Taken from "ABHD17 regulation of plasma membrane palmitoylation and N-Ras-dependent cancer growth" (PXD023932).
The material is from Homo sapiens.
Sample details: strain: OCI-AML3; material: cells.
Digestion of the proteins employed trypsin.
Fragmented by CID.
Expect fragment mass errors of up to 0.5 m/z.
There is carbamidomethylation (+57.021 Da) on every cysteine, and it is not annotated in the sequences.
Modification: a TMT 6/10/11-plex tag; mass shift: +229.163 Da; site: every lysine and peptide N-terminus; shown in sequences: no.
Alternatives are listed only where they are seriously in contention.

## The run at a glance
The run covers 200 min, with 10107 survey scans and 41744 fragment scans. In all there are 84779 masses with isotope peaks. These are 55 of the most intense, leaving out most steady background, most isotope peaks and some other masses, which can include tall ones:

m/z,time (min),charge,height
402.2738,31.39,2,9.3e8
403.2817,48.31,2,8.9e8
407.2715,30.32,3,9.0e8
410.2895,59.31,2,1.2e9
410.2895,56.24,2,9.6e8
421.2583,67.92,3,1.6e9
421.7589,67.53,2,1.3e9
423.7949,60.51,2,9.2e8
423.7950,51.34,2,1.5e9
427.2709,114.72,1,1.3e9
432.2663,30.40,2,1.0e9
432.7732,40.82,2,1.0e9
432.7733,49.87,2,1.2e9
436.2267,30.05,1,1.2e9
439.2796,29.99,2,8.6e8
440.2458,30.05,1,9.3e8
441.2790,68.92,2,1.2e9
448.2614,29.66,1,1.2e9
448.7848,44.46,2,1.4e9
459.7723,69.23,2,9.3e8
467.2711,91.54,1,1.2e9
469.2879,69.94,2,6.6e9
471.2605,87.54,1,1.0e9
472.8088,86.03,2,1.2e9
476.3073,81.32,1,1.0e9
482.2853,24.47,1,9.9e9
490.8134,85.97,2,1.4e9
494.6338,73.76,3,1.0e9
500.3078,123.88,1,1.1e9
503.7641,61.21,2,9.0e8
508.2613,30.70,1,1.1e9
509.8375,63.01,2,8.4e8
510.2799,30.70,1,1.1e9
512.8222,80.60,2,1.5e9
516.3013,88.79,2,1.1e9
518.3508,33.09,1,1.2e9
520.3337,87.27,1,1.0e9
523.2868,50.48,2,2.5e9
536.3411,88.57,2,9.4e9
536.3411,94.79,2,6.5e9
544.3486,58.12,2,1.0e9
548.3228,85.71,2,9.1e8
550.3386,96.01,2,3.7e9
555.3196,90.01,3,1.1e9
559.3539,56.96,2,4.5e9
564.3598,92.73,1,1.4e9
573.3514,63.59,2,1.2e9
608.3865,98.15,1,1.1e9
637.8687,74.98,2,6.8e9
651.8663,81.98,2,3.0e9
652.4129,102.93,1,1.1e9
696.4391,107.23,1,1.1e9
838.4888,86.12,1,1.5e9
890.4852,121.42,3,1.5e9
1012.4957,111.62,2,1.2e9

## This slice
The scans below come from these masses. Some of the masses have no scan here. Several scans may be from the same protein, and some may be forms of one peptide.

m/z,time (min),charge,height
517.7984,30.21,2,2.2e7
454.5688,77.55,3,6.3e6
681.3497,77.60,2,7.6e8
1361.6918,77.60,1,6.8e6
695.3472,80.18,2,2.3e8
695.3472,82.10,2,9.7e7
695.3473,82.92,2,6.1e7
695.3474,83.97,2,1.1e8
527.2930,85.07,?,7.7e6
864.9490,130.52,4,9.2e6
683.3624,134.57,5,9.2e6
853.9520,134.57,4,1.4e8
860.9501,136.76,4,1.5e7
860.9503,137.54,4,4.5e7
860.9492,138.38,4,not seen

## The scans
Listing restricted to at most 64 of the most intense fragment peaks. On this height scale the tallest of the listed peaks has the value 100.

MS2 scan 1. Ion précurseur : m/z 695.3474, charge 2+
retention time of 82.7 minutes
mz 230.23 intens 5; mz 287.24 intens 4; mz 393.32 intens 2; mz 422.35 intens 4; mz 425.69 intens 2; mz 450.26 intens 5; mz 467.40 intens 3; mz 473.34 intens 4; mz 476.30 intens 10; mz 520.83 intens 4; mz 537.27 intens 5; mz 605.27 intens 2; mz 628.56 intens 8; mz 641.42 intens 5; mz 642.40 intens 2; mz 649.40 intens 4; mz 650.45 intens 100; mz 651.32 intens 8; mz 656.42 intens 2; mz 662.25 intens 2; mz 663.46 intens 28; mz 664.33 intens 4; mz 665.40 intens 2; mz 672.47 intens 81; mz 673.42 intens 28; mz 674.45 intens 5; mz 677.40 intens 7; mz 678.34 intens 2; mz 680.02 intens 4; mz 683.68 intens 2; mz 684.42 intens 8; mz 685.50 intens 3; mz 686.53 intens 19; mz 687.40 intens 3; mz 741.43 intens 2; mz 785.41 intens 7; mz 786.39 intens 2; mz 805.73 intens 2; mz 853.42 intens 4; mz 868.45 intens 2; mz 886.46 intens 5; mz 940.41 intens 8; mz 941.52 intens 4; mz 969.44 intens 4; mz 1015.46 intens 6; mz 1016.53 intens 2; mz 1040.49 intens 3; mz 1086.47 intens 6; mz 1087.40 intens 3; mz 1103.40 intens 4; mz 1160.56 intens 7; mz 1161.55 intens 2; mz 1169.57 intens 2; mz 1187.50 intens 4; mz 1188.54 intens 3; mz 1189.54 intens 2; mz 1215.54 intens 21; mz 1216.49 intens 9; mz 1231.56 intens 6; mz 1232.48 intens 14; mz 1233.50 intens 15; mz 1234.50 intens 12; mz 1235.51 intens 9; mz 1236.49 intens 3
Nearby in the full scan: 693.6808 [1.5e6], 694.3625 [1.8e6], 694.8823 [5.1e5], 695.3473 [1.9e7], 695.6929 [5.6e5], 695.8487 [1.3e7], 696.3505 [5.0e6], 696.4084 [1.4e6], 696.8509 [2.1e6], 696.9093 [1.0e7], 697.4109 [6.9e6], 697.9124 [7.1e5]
Peak identities:
ion	m/z
y5	605.27
y7 +FT	853.42
y8 +S	940.41
y9 +Y	1103.40
b1 +G	287.24
b2 +Y	450.26
b3 +S	537.27
b4 +F	684.42
b5 +T	785.41
b6 +T	886.46
b7 +T[Formyl]	1015.46
b9 +AE	1215.54
b6-H2O	868.45
a2	422.35
a4	656.42
prec-H2O++	686.53
b4 isotope	685.50
b5 isotope	786.39
y8 isotope	941.52
b7 isotope	1016.53
b9 isotope	1216.49
Proposed peptide: GYSFTTT[Formyl]AER [medium, 80%] or GYSFTT[Formyl]TAER [very low, 10%]
Source protein: Actin, cytoplasmic 2 (ACTG1, P63261) (or a close relative)

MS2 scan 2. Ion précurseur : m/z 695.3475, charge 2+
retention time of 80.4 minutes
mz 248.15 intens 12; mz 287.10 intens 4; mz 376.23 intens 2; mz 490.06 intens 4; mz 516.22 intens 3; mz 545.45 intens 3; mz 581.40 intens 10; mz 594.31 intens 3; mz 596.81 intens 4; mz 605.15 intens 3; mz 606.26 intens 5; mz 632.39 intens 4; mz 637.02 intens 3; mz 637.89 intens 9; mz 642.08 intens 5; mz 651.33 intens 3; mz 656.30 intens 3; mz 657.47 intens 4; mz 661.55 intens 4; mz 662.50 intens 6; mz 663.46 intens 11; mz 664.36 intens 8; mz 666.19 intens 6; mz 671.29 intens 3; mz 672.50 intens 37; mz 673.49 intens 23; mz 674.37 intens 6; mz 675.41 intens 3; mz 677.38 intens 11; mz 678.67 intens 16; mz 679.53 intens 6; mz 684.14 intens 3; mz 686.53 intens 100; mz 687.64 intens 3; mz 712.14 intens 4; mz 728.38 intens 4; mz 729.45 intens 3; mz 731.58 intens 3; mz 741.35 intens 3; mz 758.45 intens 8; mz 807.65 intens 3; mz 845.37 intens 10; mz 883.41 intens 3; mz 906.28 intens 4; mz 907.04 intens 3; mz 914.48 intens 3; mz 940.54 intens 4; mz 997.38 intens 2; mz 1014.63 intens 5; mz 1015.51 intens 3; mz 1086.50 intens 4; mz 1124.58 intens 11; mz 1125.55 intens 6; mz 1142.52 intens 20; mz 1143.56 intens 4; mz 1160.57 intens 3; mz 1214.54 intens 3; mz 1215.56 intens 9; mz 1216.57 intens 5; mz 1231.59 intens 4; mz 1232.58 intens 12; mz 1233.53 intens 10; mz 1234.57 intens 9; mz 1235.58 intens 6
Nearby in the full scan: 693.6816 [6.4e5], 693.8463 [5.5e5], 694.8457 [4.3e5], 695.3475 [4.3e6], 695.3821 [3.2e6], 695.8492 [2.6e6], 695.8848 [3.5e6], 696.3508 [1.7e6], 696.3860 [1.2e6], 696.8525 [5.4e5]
Peak identities:
ion	m/z
y8	940.54
b6	914.48
b9 +TAE	1215.56
b7-H2O	997.38
prec-H2O++	686.53
b9 isotope	1216.57
Proposed peptide: GYS[Formyl]FTTTAER [low, 45%] or GYSFTT[Formyl]TAER [very low, 20%]
Source protein: Actin, cytoplasmic 2 (ACTG1, P63261) (or a close relative), if the peptide is right

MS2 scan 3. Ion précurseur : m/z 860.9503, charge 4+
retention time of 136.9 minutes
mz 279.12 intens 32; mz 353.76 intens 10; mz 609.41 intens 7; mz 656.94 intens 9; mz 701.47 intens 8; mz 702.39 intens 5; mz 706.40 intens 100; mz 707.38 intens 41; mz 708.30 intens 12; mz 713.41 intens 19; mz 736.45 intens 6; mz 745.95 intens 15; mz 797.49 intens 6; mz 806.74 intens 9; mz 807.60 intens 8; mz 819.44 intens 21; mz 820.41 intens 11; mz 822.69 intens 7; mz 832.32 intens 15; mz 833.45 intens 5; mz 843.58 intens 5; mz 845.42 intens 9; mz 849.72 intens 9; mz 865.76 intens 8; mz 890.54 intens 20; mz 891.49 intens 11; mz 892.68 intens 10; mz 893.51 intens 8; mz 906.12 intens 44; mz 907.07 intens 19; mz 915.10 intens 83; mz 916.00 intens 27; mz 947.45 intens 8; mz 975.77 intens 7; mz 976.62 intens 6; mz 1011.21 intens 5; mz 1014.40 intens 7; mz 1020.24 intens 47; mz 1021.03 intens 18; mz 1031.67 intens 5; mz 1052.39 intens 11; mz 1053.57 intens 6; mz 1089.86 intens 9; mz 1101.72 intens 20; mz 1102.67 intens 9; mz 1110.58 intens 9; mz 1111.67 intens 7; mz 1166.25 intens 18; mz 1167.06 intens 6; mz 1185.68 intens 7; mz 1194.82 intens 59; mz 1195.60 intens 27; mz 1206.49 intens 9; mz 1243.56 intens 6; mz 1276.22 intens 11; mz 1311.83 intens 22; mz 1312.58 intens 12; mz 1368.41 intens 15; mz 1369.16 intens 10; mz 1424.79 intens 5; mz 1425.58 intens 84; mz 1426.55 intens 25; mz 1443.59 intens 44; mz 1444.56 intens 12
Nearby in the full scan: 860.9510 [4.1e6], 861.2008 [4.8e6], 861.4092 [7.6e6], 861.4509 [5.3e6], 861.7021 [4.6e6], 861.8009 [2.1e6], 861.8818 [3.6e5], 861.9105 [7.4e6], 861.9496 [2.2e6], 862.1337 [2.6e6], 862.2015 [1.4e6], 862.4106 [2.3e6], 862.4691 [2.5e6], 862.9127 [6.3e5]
Peak identities:
ion	m/z
y5	609.41
y6 +P	706.40
y6++	353.76
y7 +L	819.44
y8 +A	890.54
y10 +GY	1110.58
y17++	975.77
y20+++ +GVT[Formyl]	745.95
b5	701.47
b7 +MD	947.45
b10 +SGD	1206.49
b15++	865.76
b16++ +V	915.10
b18++ +PI	1020.24
b19++ +Y	1101.72
b20++ +E	1166.25
b21++ +G	1194.82
b22++ +Y	1276.22
b23++ +A	1311.83
b24++ +L	1368.41
b27+++ +PHA	1014.40
b16-H2O++	906.12
b18-H2O++	1011.21
b21-H2O++	1185.68
b6 or y23+++	832.32
y19++ or b29+++	1089.86
y6 isotope	707.38
y7 isotope	820.41
y8 isotope	891.49
y10 isotope	1111.67
Proposed peptide: TTGIVMDSGDGVT[Formyl]HTVPIYEGYALPHAILR [low, 55%] or TTGIVMDS[Formyl]GDGVTHTVPIYEGYALPHAILR [very low, 30%]
Source protein: Actin, cytoplasmic 2 (ACTG1, P63261) (or a close relative)

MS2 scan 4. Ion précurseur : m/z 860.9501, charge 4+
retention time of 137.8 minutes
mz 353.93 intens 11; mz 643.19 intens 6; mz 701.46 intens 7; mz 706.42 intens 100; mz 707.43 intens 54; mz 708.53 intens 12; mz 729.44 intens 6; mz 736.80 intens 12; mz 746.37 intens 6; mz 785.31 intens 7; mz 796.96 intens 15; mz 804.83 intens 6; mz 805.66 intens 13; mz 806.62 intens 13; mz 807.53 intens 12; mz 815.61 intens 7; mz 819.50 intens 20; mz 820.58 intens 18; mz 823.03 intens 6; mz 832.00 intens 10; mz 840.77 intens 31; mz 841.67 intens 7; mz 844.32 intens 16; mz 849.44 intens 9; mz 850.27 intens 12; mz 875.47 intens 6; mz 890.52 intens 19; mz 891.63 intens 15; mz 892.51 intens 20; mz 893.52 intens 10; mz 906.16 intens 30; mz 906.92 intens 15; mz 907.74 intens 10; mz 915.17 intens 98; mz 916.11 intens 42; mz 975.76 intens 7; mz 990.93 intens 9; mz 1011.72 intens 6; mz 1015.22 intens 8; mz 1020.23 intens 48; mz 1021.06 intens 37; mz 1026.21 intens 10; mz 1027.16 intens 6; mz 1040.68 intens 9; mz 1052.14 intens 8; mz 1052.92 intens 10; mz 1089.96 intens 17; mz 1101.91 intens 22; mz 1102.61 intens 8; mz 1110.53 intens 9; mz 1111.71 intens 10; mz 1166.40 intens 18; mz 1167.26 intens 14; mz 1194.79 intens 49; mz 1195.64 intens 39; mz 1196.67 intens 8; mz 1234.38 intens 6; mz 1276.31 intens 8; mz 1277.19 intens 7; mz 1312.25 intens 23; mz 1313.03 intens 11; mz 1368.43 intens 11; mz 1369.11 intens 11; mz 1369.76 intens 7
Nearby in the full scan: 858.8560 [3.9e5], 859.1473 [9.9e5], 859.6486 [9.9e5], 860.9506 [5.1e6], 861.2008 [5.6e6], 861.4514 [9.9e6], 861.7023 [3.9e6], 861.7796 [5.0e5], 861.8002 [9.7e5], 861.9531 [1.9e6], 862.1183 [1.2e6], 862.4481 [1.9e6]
Peak identities:
ion	m/z
y6	706.42
y6++	353.93
y7 +L	819.50
y8 +A	890.52
y10 +GY	1110.53
y17++	975.76
y18++ +T	1026.21
b5	701.46
b10	1234.38
b16++	915.17
b18++ +PI	1020.23
b19++ +Y	1101.91
b20++ +E	1166.40
b21++ +G	1194.79
b22++ +Y	1276.31
b24++ +AL	1368.43
b28+++	1052.14
b16-H2O++	906.16
y6 isotope	707.43
Proposed peptide: TTGIVMDS[Formyl]GDGVTHTVPIYEGYALPHAILR [very low, 30%] or T[Formyl]TGIVMDSGDGVTHTVPIYEGYALPHAILR [very low, 25%] or TT[Formyl]GIVMDSGDGVTHTVPIYEGYALPHAILR [very low, 25%]
Source protein: Actin, cytoplasmic 2 (ACTG1, P63261) (or a close relative), if the peptide is right

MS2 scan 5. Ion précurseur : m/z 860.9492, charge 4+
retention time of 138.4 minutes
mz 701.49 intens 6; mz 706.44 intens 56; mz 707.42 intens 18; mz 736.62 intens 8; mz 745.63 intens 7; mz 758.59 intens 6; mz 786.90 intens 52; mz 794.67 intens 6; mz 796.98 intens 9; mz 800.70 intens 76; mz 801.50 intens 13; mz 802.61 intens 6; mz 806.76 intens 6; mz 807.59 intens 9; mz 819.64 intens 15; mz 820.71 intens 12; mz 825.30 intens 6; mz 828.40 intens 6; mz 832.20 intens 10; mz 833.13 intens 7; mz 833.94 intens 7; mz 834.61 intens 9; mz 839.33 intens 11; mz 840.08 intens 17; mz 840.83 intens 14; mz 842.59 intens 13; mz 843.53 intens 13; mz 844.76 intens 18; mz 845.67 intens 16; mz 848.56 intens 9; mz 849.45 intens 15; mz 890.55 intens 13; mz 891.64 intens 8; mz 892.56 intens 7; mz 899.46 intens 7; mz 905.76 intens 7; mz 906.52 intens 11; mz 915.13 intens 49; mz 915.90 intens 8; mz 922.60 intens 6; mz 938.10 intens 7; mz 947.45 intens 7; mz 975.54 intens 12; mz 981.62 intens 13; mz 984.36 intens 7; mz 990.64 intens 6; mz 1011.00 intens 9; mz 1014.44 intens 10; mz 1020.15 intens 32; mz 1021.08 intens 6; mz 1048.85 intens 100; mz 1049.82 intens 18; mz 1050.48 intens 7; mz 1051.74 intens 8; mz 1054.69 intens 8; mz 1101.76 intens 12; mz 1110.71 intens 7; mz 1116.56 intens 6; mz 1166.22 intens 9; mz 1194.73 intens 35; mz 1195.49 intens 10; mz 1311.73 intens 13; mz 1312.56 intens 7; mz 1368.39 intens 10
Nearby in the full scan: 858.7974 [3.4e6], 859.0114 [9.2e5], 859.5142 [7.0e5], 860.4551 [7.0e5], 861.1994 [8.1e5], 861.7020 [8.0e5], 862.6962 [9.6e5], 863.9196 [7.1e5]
Peak identities:
ion	m/z
y6	706.44
y7 +L	819.64
y8 +A	890.55
y10 +GY	1110.71
y13++ +IYE	758.59
y17++	975.54
y20+++ +GVT	736.62
b5	701.49
b7 +MD	947.45
b16++	915.13
b18++ +PI	1020.15
b19++ +Y	1101.76
b20++ +E	1166.22
b21++ +G	1194.73
b23++ +YA	1311.73
b24++ +L	1368.39
b27+++ +PHA	1014.44
b18-H2O++	1011.00
y6 isotope	707.42
y8 isotope	891.64
Proposed peptide: TTGIVMDS[Formyl]GDGVTHTVPIYEGYALPHAILR [low, 40%] or TTGIVMDSGDGVT[Formyl]HTVPIYEGYALPHAILR [very low, 25%] or TTGIVMDSGDGVTHT[Formyl]VPIYEGYALPHAILR [very low, 15%]
Source protein: Actin, cytoplasmic 2 (ACTG1, P63261) (or a close relative), if the peptide is right

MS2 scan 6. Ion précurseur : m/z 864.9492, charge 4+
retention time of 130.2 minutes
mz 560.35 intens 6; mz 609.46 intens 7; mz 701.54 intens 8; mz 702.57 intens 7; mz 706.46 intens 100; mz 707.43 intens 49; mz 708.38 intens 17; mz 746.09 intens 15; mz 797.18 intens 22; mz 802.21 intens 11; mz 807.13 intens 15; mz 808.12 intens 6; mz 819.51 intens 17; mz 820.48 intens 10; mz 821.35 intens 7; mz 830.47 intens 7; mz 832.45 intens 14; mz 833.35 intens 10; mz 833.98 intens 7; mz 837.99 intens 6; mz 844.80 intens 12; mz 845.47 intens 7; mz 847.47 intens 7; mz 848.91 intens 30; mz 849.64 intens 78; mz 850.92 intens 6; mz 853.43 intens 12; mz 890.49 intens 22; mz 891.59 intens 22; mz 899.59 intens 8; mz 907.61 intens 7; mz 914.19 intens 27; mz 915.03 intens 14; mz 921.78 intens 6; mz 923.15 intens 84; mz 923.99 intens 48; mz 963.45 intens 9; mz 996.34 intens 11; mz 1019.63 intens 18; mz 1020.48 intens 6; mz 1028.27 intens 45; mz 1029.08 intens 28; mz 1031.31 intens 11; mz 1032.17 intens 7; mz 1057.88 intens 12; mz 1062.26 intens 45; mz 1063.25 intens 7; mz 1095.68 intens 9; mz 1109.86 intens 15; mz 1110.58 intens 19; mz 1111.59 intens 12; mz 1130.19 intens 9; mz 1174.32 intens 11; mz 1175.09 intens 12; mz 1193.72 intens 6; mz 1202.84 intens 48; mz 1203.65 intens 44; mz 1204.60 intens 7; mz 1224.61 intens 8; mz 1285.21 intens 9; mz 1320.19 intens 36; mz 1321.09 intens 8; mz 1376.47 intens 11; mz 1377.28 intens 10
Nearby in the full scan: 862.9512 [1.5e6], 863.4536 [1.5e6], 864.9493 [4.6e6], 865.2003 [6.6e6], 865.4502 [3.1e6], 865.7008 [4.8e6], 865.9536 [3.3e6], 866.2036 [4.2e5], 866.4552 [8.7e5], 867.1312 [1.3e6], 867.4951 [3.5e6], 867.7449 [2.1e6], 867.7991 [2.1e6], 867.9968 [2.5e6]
Peak identities:
ion	m/z
y5	609.46
y6 +P	706.46
y7 +L	819.51
y8 +A	890.49
y10 +GY	1110.58
y14++	807.13
y23+++	832.45
b5	701.54
b7 +M[Oxidation]D	963.45
b16++	923.15
b18++ +PI	1028.27
b19++ +Y	1109.86
b20++ +E	1174.32
b21++ +G	1202.84
b24++ +YAL	1376.47
y15-H2O++	847.47
b6-H2O	830.47
b21-H2O++	1193.72
y6 isotope	707.43
y7 isotope	820.48
y10 isotope	1111.59
Proposed peptide: TTGIVM[Oxidation]DS[Formyl]GDGVTHTVPIYEGYALPHAILR [very low, 30%] or TTGIVM[Oxidation]DSGDGVT[Formyl]HTVPIYEGYALPHAILR [very low, 25%] or TTGIVM[Oxidation]DSGDGVTHT[Formyl]VPIYEGYALPHAILR [very low, 25%]
Source protein: Actin, cytoplasmic 2 (ACTG1, P63261) (or a close relative)

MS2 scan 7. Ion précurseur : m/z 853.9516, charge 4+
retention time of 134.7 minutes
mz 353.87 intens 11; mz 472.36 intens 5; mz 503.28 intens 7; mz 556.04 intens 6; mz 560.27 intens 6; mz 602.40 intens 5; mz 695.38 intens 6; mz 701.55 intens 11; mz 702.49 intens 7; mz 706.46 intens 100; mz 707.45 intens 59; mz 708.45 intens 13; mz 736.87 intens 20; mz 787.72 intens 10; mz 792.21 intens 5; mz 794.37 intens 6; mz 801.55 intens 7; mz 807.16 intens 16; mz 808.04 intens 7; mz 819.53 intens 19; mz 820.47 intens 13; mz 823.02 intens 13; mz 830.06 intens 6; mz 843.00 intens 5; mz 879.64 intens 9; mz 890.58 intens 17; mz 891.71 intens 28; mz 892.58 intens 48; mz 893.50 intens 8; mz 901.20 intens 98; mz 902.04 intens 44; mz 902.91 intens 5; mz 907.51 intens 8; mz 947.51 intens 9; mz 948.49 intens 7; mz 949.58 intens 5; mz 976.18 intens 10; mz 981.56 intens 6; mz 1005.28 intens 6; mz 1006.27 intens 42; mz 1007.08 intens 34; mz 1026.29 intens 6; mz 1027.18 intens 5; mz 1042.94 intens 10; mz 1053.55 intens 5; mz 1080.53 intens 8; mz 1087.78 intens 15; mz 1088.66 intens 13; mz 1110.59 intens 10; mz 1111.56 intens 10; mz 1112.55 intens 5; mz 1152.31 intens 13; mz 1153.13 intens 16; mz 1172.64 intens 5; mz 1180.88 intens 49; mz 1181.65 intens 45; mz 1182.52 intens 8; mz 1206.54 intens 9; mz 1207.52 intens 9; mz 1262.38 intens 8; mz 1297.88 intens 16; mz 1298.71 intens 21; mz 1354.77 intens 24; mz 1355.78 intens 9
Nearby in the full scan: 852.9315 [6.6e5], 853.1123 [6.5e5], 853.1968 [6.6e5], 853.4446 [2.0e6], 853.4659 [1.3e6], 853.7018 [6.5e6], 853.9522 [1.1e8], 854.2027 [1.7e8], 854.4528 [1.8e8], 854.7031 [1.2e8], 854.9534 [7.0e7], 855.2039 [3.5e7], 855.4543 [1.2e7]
Peak identities:
ion	m/z
y4	472.36
y6 +PH	706.46
y6++	353.87
y7 +L	819.53
y8 +A	890.58
y9 +Y	1053.55
y10 +G	1110.59
y10++	556.04
y14++	807.16
y18++	1026.29
y23+++	823.02
b4	602.40
b5 +V	701.55
b7 +MD	947.51
b10 +SGD	1206.54
b16++	901.20
b18++ +PI	1006.27
b19++ +Y	1087.78
b20++ +E	1152.31
b21++ +G	1180.88
b22++ +Y	1262.38
b23++ +A	1297.88
b28+++	1042.94
b5 isotope	702.49
y6 isotope	707.45
Proposed peptide: TTGIVMDSGDGVTHTVPIYEGYALPHAILR [high, 99%]
Source protein: Actin, cytoplasmic 2 (ACTG1, P63261) (or a close relative)

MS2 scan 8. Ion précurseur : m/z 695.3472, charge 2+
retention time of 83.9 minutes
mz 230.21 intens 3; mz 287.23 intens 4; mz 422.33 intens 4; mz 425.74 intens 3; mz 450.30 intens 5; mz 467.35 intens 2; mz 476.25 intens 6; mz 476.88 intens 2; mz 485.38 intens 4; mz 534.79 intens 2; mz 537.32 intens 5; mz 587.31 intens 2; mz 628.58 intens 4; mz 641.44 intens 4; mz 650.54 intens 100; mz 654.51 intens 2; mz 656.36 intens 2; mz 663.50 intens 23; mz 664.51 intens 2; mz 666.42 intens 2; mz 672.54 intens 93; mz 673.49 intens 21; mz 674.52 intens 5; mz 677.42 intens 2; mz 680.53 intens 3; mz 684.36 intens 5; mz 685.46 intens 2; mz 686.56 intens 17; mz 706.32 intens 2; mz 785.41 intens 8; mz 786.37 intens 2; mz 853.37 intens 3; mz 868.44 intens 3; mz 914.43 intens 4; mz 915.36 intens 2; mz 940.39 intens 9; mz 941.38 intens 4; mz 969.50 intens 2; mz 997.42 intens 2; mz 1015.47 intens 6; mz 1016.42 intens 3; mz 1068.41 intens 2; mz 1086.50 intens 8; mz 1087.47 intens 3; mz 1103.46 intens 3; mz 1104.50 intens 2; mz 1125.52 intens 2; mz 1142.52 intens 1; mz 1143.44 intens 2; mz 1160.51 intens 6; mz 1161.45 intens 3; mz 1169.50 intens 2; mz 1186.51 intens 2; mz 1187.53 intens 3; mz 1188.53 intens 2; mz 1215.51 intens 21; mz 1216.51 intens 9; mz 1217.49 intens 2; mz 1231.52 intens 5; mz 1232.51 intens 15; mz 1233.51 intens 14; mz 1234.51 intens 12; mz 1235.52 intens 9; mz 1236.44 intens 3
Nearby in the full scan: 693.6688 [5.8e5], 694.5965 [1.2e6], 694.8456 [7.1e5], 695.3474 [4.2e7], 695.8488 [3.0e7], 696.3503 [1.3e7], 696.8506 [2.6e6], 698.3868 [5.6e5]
Peak identities:
ion	m/z
y4	476.25
y6 +TT[Formyl]	706.32
y7 +F	853.37
y8 +S	940.39
y9 +Y	1103.46
b1 +G	287.23
b2 +Y	450.30
b3 +S	537.32
b4 +F	684.36
b5 +T	785.41
b6 +T[Formyl]	914.43
b7 +T	1015.47
b8 +A	1086.50
b9 +E	1215.51
y5-H2O	587.31
b7-H2O	997.42
a2	422.33
a4	656.36
prec-H2O++	686.56
b4 isotope	685.46
b5 isotope	786.37
b6 isotope	915.36
y8 isotope	941.38
b7 isotope	1016.42
b8 isotope	1087.47
y9 isotope	1104.50
b9 isotope	1216.51
Proposed peptide: GYSFTT[Formyl]TAER [fairly high, 85%]
Source protein: Actin, cytoplasmic 2 (ACTG1, P63261) (or a close relative)

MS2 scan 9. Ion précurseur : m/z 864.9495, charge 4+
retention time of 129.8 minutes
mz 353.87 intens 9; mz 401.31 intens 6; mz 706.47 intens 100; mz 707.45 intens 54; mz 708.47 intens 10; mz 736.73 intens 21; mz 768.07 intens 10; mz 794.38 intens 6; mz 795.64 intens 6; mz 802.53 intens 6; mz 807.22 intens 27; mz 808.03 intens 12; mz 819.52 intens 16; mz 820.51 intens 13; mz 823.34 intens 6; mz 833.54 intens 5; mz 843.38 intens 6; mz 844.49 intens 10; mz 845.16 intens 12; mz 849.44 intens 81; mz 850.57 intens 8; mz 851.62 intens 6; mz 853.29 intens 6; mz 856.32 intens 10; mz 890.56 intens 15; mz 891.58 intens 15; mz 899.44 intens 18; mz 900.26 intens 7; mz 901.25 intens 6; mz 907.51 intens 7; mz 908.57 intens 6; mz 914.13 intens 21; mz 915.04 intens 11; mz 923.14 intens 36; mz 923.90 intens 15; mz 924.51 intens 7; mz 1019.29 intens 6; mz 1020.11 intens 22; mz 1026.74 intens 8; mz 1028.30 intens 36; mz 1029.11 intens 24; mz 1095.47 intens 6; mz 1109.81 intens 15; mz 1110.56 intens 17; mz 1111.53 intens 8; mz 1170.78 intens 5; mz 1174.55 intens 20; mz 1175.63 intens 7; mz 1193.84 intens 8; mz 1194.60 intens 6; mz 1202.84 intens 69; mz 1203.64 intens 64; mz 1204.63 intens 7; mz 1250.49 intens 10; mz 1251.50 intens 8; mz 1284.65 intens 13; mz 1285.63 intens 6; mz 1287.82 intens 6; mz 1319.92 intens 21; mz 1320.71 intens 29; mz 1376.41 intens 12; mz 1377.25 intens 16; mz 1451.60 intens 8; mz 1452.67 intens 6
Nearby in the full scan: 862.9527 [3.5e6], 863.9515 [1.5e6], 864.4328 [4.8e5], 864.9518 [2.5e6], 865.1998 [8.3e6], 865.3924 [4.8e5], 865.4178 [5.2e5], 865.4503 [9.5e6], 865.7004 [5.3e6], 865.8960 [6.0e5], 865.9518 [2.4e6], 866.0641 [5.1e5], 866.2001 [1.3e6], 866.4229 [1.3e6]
Peak identities: nothing assigned
Proposed peptide: not identified

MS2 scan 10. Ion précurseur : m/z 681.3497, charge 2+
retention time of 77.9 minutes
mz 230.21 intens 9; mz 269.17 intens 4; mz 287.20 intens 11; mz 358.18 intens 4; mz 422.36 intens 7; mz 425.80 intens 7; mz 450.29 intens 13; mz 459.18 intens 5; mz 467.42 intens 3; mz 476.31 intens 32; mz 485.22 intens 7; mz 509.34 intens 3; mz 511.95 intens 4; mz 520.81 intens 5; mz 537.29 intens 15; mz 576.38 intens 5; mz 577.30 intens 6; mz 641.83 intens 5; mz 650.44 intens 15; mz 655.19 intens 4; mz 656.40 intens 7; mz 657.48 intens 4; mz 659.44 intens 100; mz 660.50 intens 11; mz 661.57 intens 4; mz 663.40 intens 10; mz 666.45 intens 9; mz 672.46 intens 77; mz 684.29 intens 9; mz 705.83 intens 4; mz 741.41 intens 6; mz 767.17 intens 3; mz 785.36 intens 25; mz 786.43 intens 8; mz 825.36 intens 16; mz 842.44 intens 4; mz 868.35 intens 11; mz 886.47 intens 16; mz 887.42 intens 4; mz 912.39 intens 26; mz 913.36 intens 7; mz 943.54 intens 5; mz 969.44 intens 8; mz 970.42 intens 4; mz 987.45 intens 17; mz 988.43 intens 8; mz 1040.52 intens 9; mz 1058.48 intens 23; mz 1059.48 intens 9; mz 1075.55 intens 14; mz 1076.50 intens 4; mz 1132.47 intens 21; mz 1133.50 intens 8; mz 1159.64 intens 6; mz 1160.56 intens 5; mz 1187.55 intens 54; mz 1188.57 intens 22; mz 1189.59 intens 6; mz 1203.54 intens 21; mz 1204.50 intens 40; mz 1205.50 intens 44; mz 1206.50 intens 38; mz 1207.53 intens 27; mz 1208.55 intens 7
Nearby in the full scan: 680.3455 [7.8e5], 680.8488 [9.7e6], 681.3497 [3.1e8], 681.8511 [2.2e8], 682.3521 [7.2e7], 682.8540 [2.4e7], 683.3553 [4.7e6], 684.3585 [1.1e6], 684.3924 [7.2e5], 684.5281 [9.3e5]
Compared with scan 8, the neutral mass is about 28.00 Da lighter. The peaks in common include scan 8's b1, b2, b3, b4, b5 and y4. Shifted by that mass: that scan's b6 to 886.47, b7 to 987.45, b8 to 1058.48, b9 to 1187.55, y7 to 825.36.
Peak identities:
ion	m/z
y4	476.31
y5 +T	577.30
y7 +FT	825.36
y8 +S	912.39
y9 +Y	1075.55
b1 +G	287.20
b2 +Y	450.29
b3 +S	537.29
b4 +F	684.29
b5 +T	785.36
b6 +T	886.47
b7 +T	987.45
b8 +A	1058.48
b9 +E	1187.55
y3-NH3	358.18
y4-NH3	459.18
b4-H2O	666.45
b6-H2O	868.35
b7-H2O	969.44
b8-H2O	1040.52
a2	422.36
a3	509.34
a4	656.40
a9	1159.64
prec-H2O++	672.46
b5 isotope	786.43
b6 isotope	887.42
y8 isotope	913.36
b7-H2O isotope	970.42
b7 isotope	988.43
b8 isotope	1059.48
y9 isotope	1076.50
b9 isotope	1188.57
Proposed peptide: GYSFTTTAER [high, 99%]
Source protein: Actin, cytoplasmic 2 (ACTG1, P63261) (or a close relative)

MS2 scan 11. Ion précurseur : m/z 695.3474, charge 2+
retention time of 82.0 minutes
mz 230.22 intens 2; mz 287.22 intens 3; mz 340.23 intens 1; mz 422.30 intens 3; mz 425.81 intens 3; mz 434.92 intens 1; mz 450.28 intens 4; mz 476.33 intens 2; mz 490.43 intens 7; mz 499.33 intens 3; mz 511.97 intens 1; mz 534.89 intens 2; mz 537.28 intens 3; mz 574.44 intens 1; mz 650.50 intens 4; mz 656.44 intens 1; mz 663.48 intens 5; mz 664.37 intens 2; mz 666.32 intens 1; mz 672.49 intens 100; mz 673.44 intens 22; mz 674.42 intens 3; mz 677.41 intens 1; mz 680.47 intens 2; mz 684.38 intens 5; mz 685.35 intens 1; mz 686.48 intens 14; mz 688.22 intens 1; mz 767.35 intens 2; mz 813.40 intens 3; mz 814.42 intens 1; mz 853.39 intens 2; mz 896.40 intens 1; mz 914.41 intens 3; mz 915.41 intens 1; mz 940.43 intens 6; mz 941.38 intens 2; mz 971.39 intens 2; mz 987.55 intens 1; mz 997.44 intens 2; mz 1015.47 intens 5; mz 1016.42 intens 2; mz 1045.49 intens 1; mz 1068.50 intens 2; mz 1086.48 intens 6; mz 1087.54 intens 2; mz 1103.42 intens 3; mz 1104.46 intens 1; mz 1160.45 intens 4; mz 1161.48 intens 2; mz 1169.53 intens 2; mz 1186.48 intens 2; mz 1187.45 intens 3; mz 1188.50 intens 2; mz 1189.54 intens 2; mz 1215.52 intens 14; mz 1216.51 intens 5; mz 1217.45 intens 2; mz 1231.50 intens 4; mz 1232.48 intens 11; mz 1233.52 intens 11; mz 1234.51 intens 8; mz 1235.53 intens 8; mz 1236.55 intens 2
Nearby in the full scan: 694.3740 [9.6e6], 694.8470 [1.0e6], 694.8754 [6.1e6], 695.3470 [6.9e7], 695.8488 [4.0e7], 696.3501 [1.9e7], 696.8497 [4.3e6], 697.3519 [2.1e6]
The same precursor as scan 8, but 2 min earlier. A modification may sit on another residue here, which would move the fragments between the two sites. Recurring here: that scan's b3, b4, b6, b7, b9, y7, y8 and y9.
Peak identities:
ion	m/z
y7	853.39
y8 +S	940.43
y9 +Y	1103.42
b1 +G	287.22
b2 +Y	450.28
b3 +S	537.28
b4 +F	684.38
b5 +T[Formyl]	813.40
b6 +T	914.41
b7 +T	1015.47
b9 +AE	1215.52
b8-H2O	1068.50
a2	422.30
prec-H2O++	686.48
b4 isotope	685.35
b5 isotope	814.42
b6 isotope	915.41
y8 isotope	941.38
b7 isotope	1016.42
y9 isotope	1104.46
b9 isotope	1216.51
Proposed peptide: GYSFT[Formyl]TTAER [low, 60%] or GYSFTT[Formyl]TAER [very low, 30%]
Source protein: Actin, cytoplasmic 2 (ACTG1, P63261) (or a close relative)

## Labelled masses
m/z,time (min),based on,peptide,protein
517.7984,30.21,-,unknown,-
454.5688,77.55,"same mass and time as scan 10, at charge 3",GYSFTTTAER,ACTG1 (or a close relative)
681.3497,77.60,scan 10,GYSFTTTAER,ACTG1 (or a close relative)
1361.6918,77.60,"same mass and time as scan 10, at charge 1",GYSFTTTAER,ACTG1 (or a close relative)
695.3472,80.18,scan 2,GYS[Formyl]FTTTAER (only a guess),"ACTG1 (or a close relative), if the peptide is right"
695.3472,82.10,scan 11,GYSFT[Formyl]TTAER (site uncertain),ACTG1 (or a close relative)
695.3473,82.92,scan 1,GYSFTTT[Formyl]AER (site uncertain),ACTG1 (or a close relative)
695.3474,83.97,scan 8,GYSFTT[Formyl]TAER,ACTG1 (or a close relative)
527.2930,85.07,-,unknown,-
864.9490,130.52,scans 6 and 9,TTGIVM[Oxidation]DS[Formyl]GDGVTHTVPIYEGYALPHAILR (site uncertain),ACTG1 (or a close relative)
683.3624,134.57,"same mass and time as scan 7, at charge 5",TTGIVMDSGDGVTHTVPIYEGYALPHAILR,ACTG1 (or a close relative)
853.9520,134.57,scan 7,TTGIVMDSGDGVTHTVPIYEGYALPHAILR,ACTG1 (or a close relative)
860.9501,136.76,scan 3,TTGIVMDSGDGVT[Formyl]HTVPIYEGYALPHAILR (site uncertain),ACTG1 (or a close relative)
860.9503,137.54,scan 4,TTGIVMDS[Formyl]GDGVTHTVPIYEGYALPHAILR (only a guess),"ACTG1 (or a close relative), if the peptide is right"
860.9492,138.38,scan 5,TTGIVMDS[Formyl]GDGVTHTVPIYEGYALPHAILR (only a guess),"ACTG1 (or a close relative), if the peptide is right"

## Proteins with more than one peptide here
- Scans 1, 3, 6, 7, 8, 10 and 11: 2 peptides of Actin, cytoplasmic 2 (ACTG1, P63261). These scans cover residues 148-177 and 197-206 of its 375 residues. Each could also come from a close relative. Scans 2, 4 and 5 may belong here too.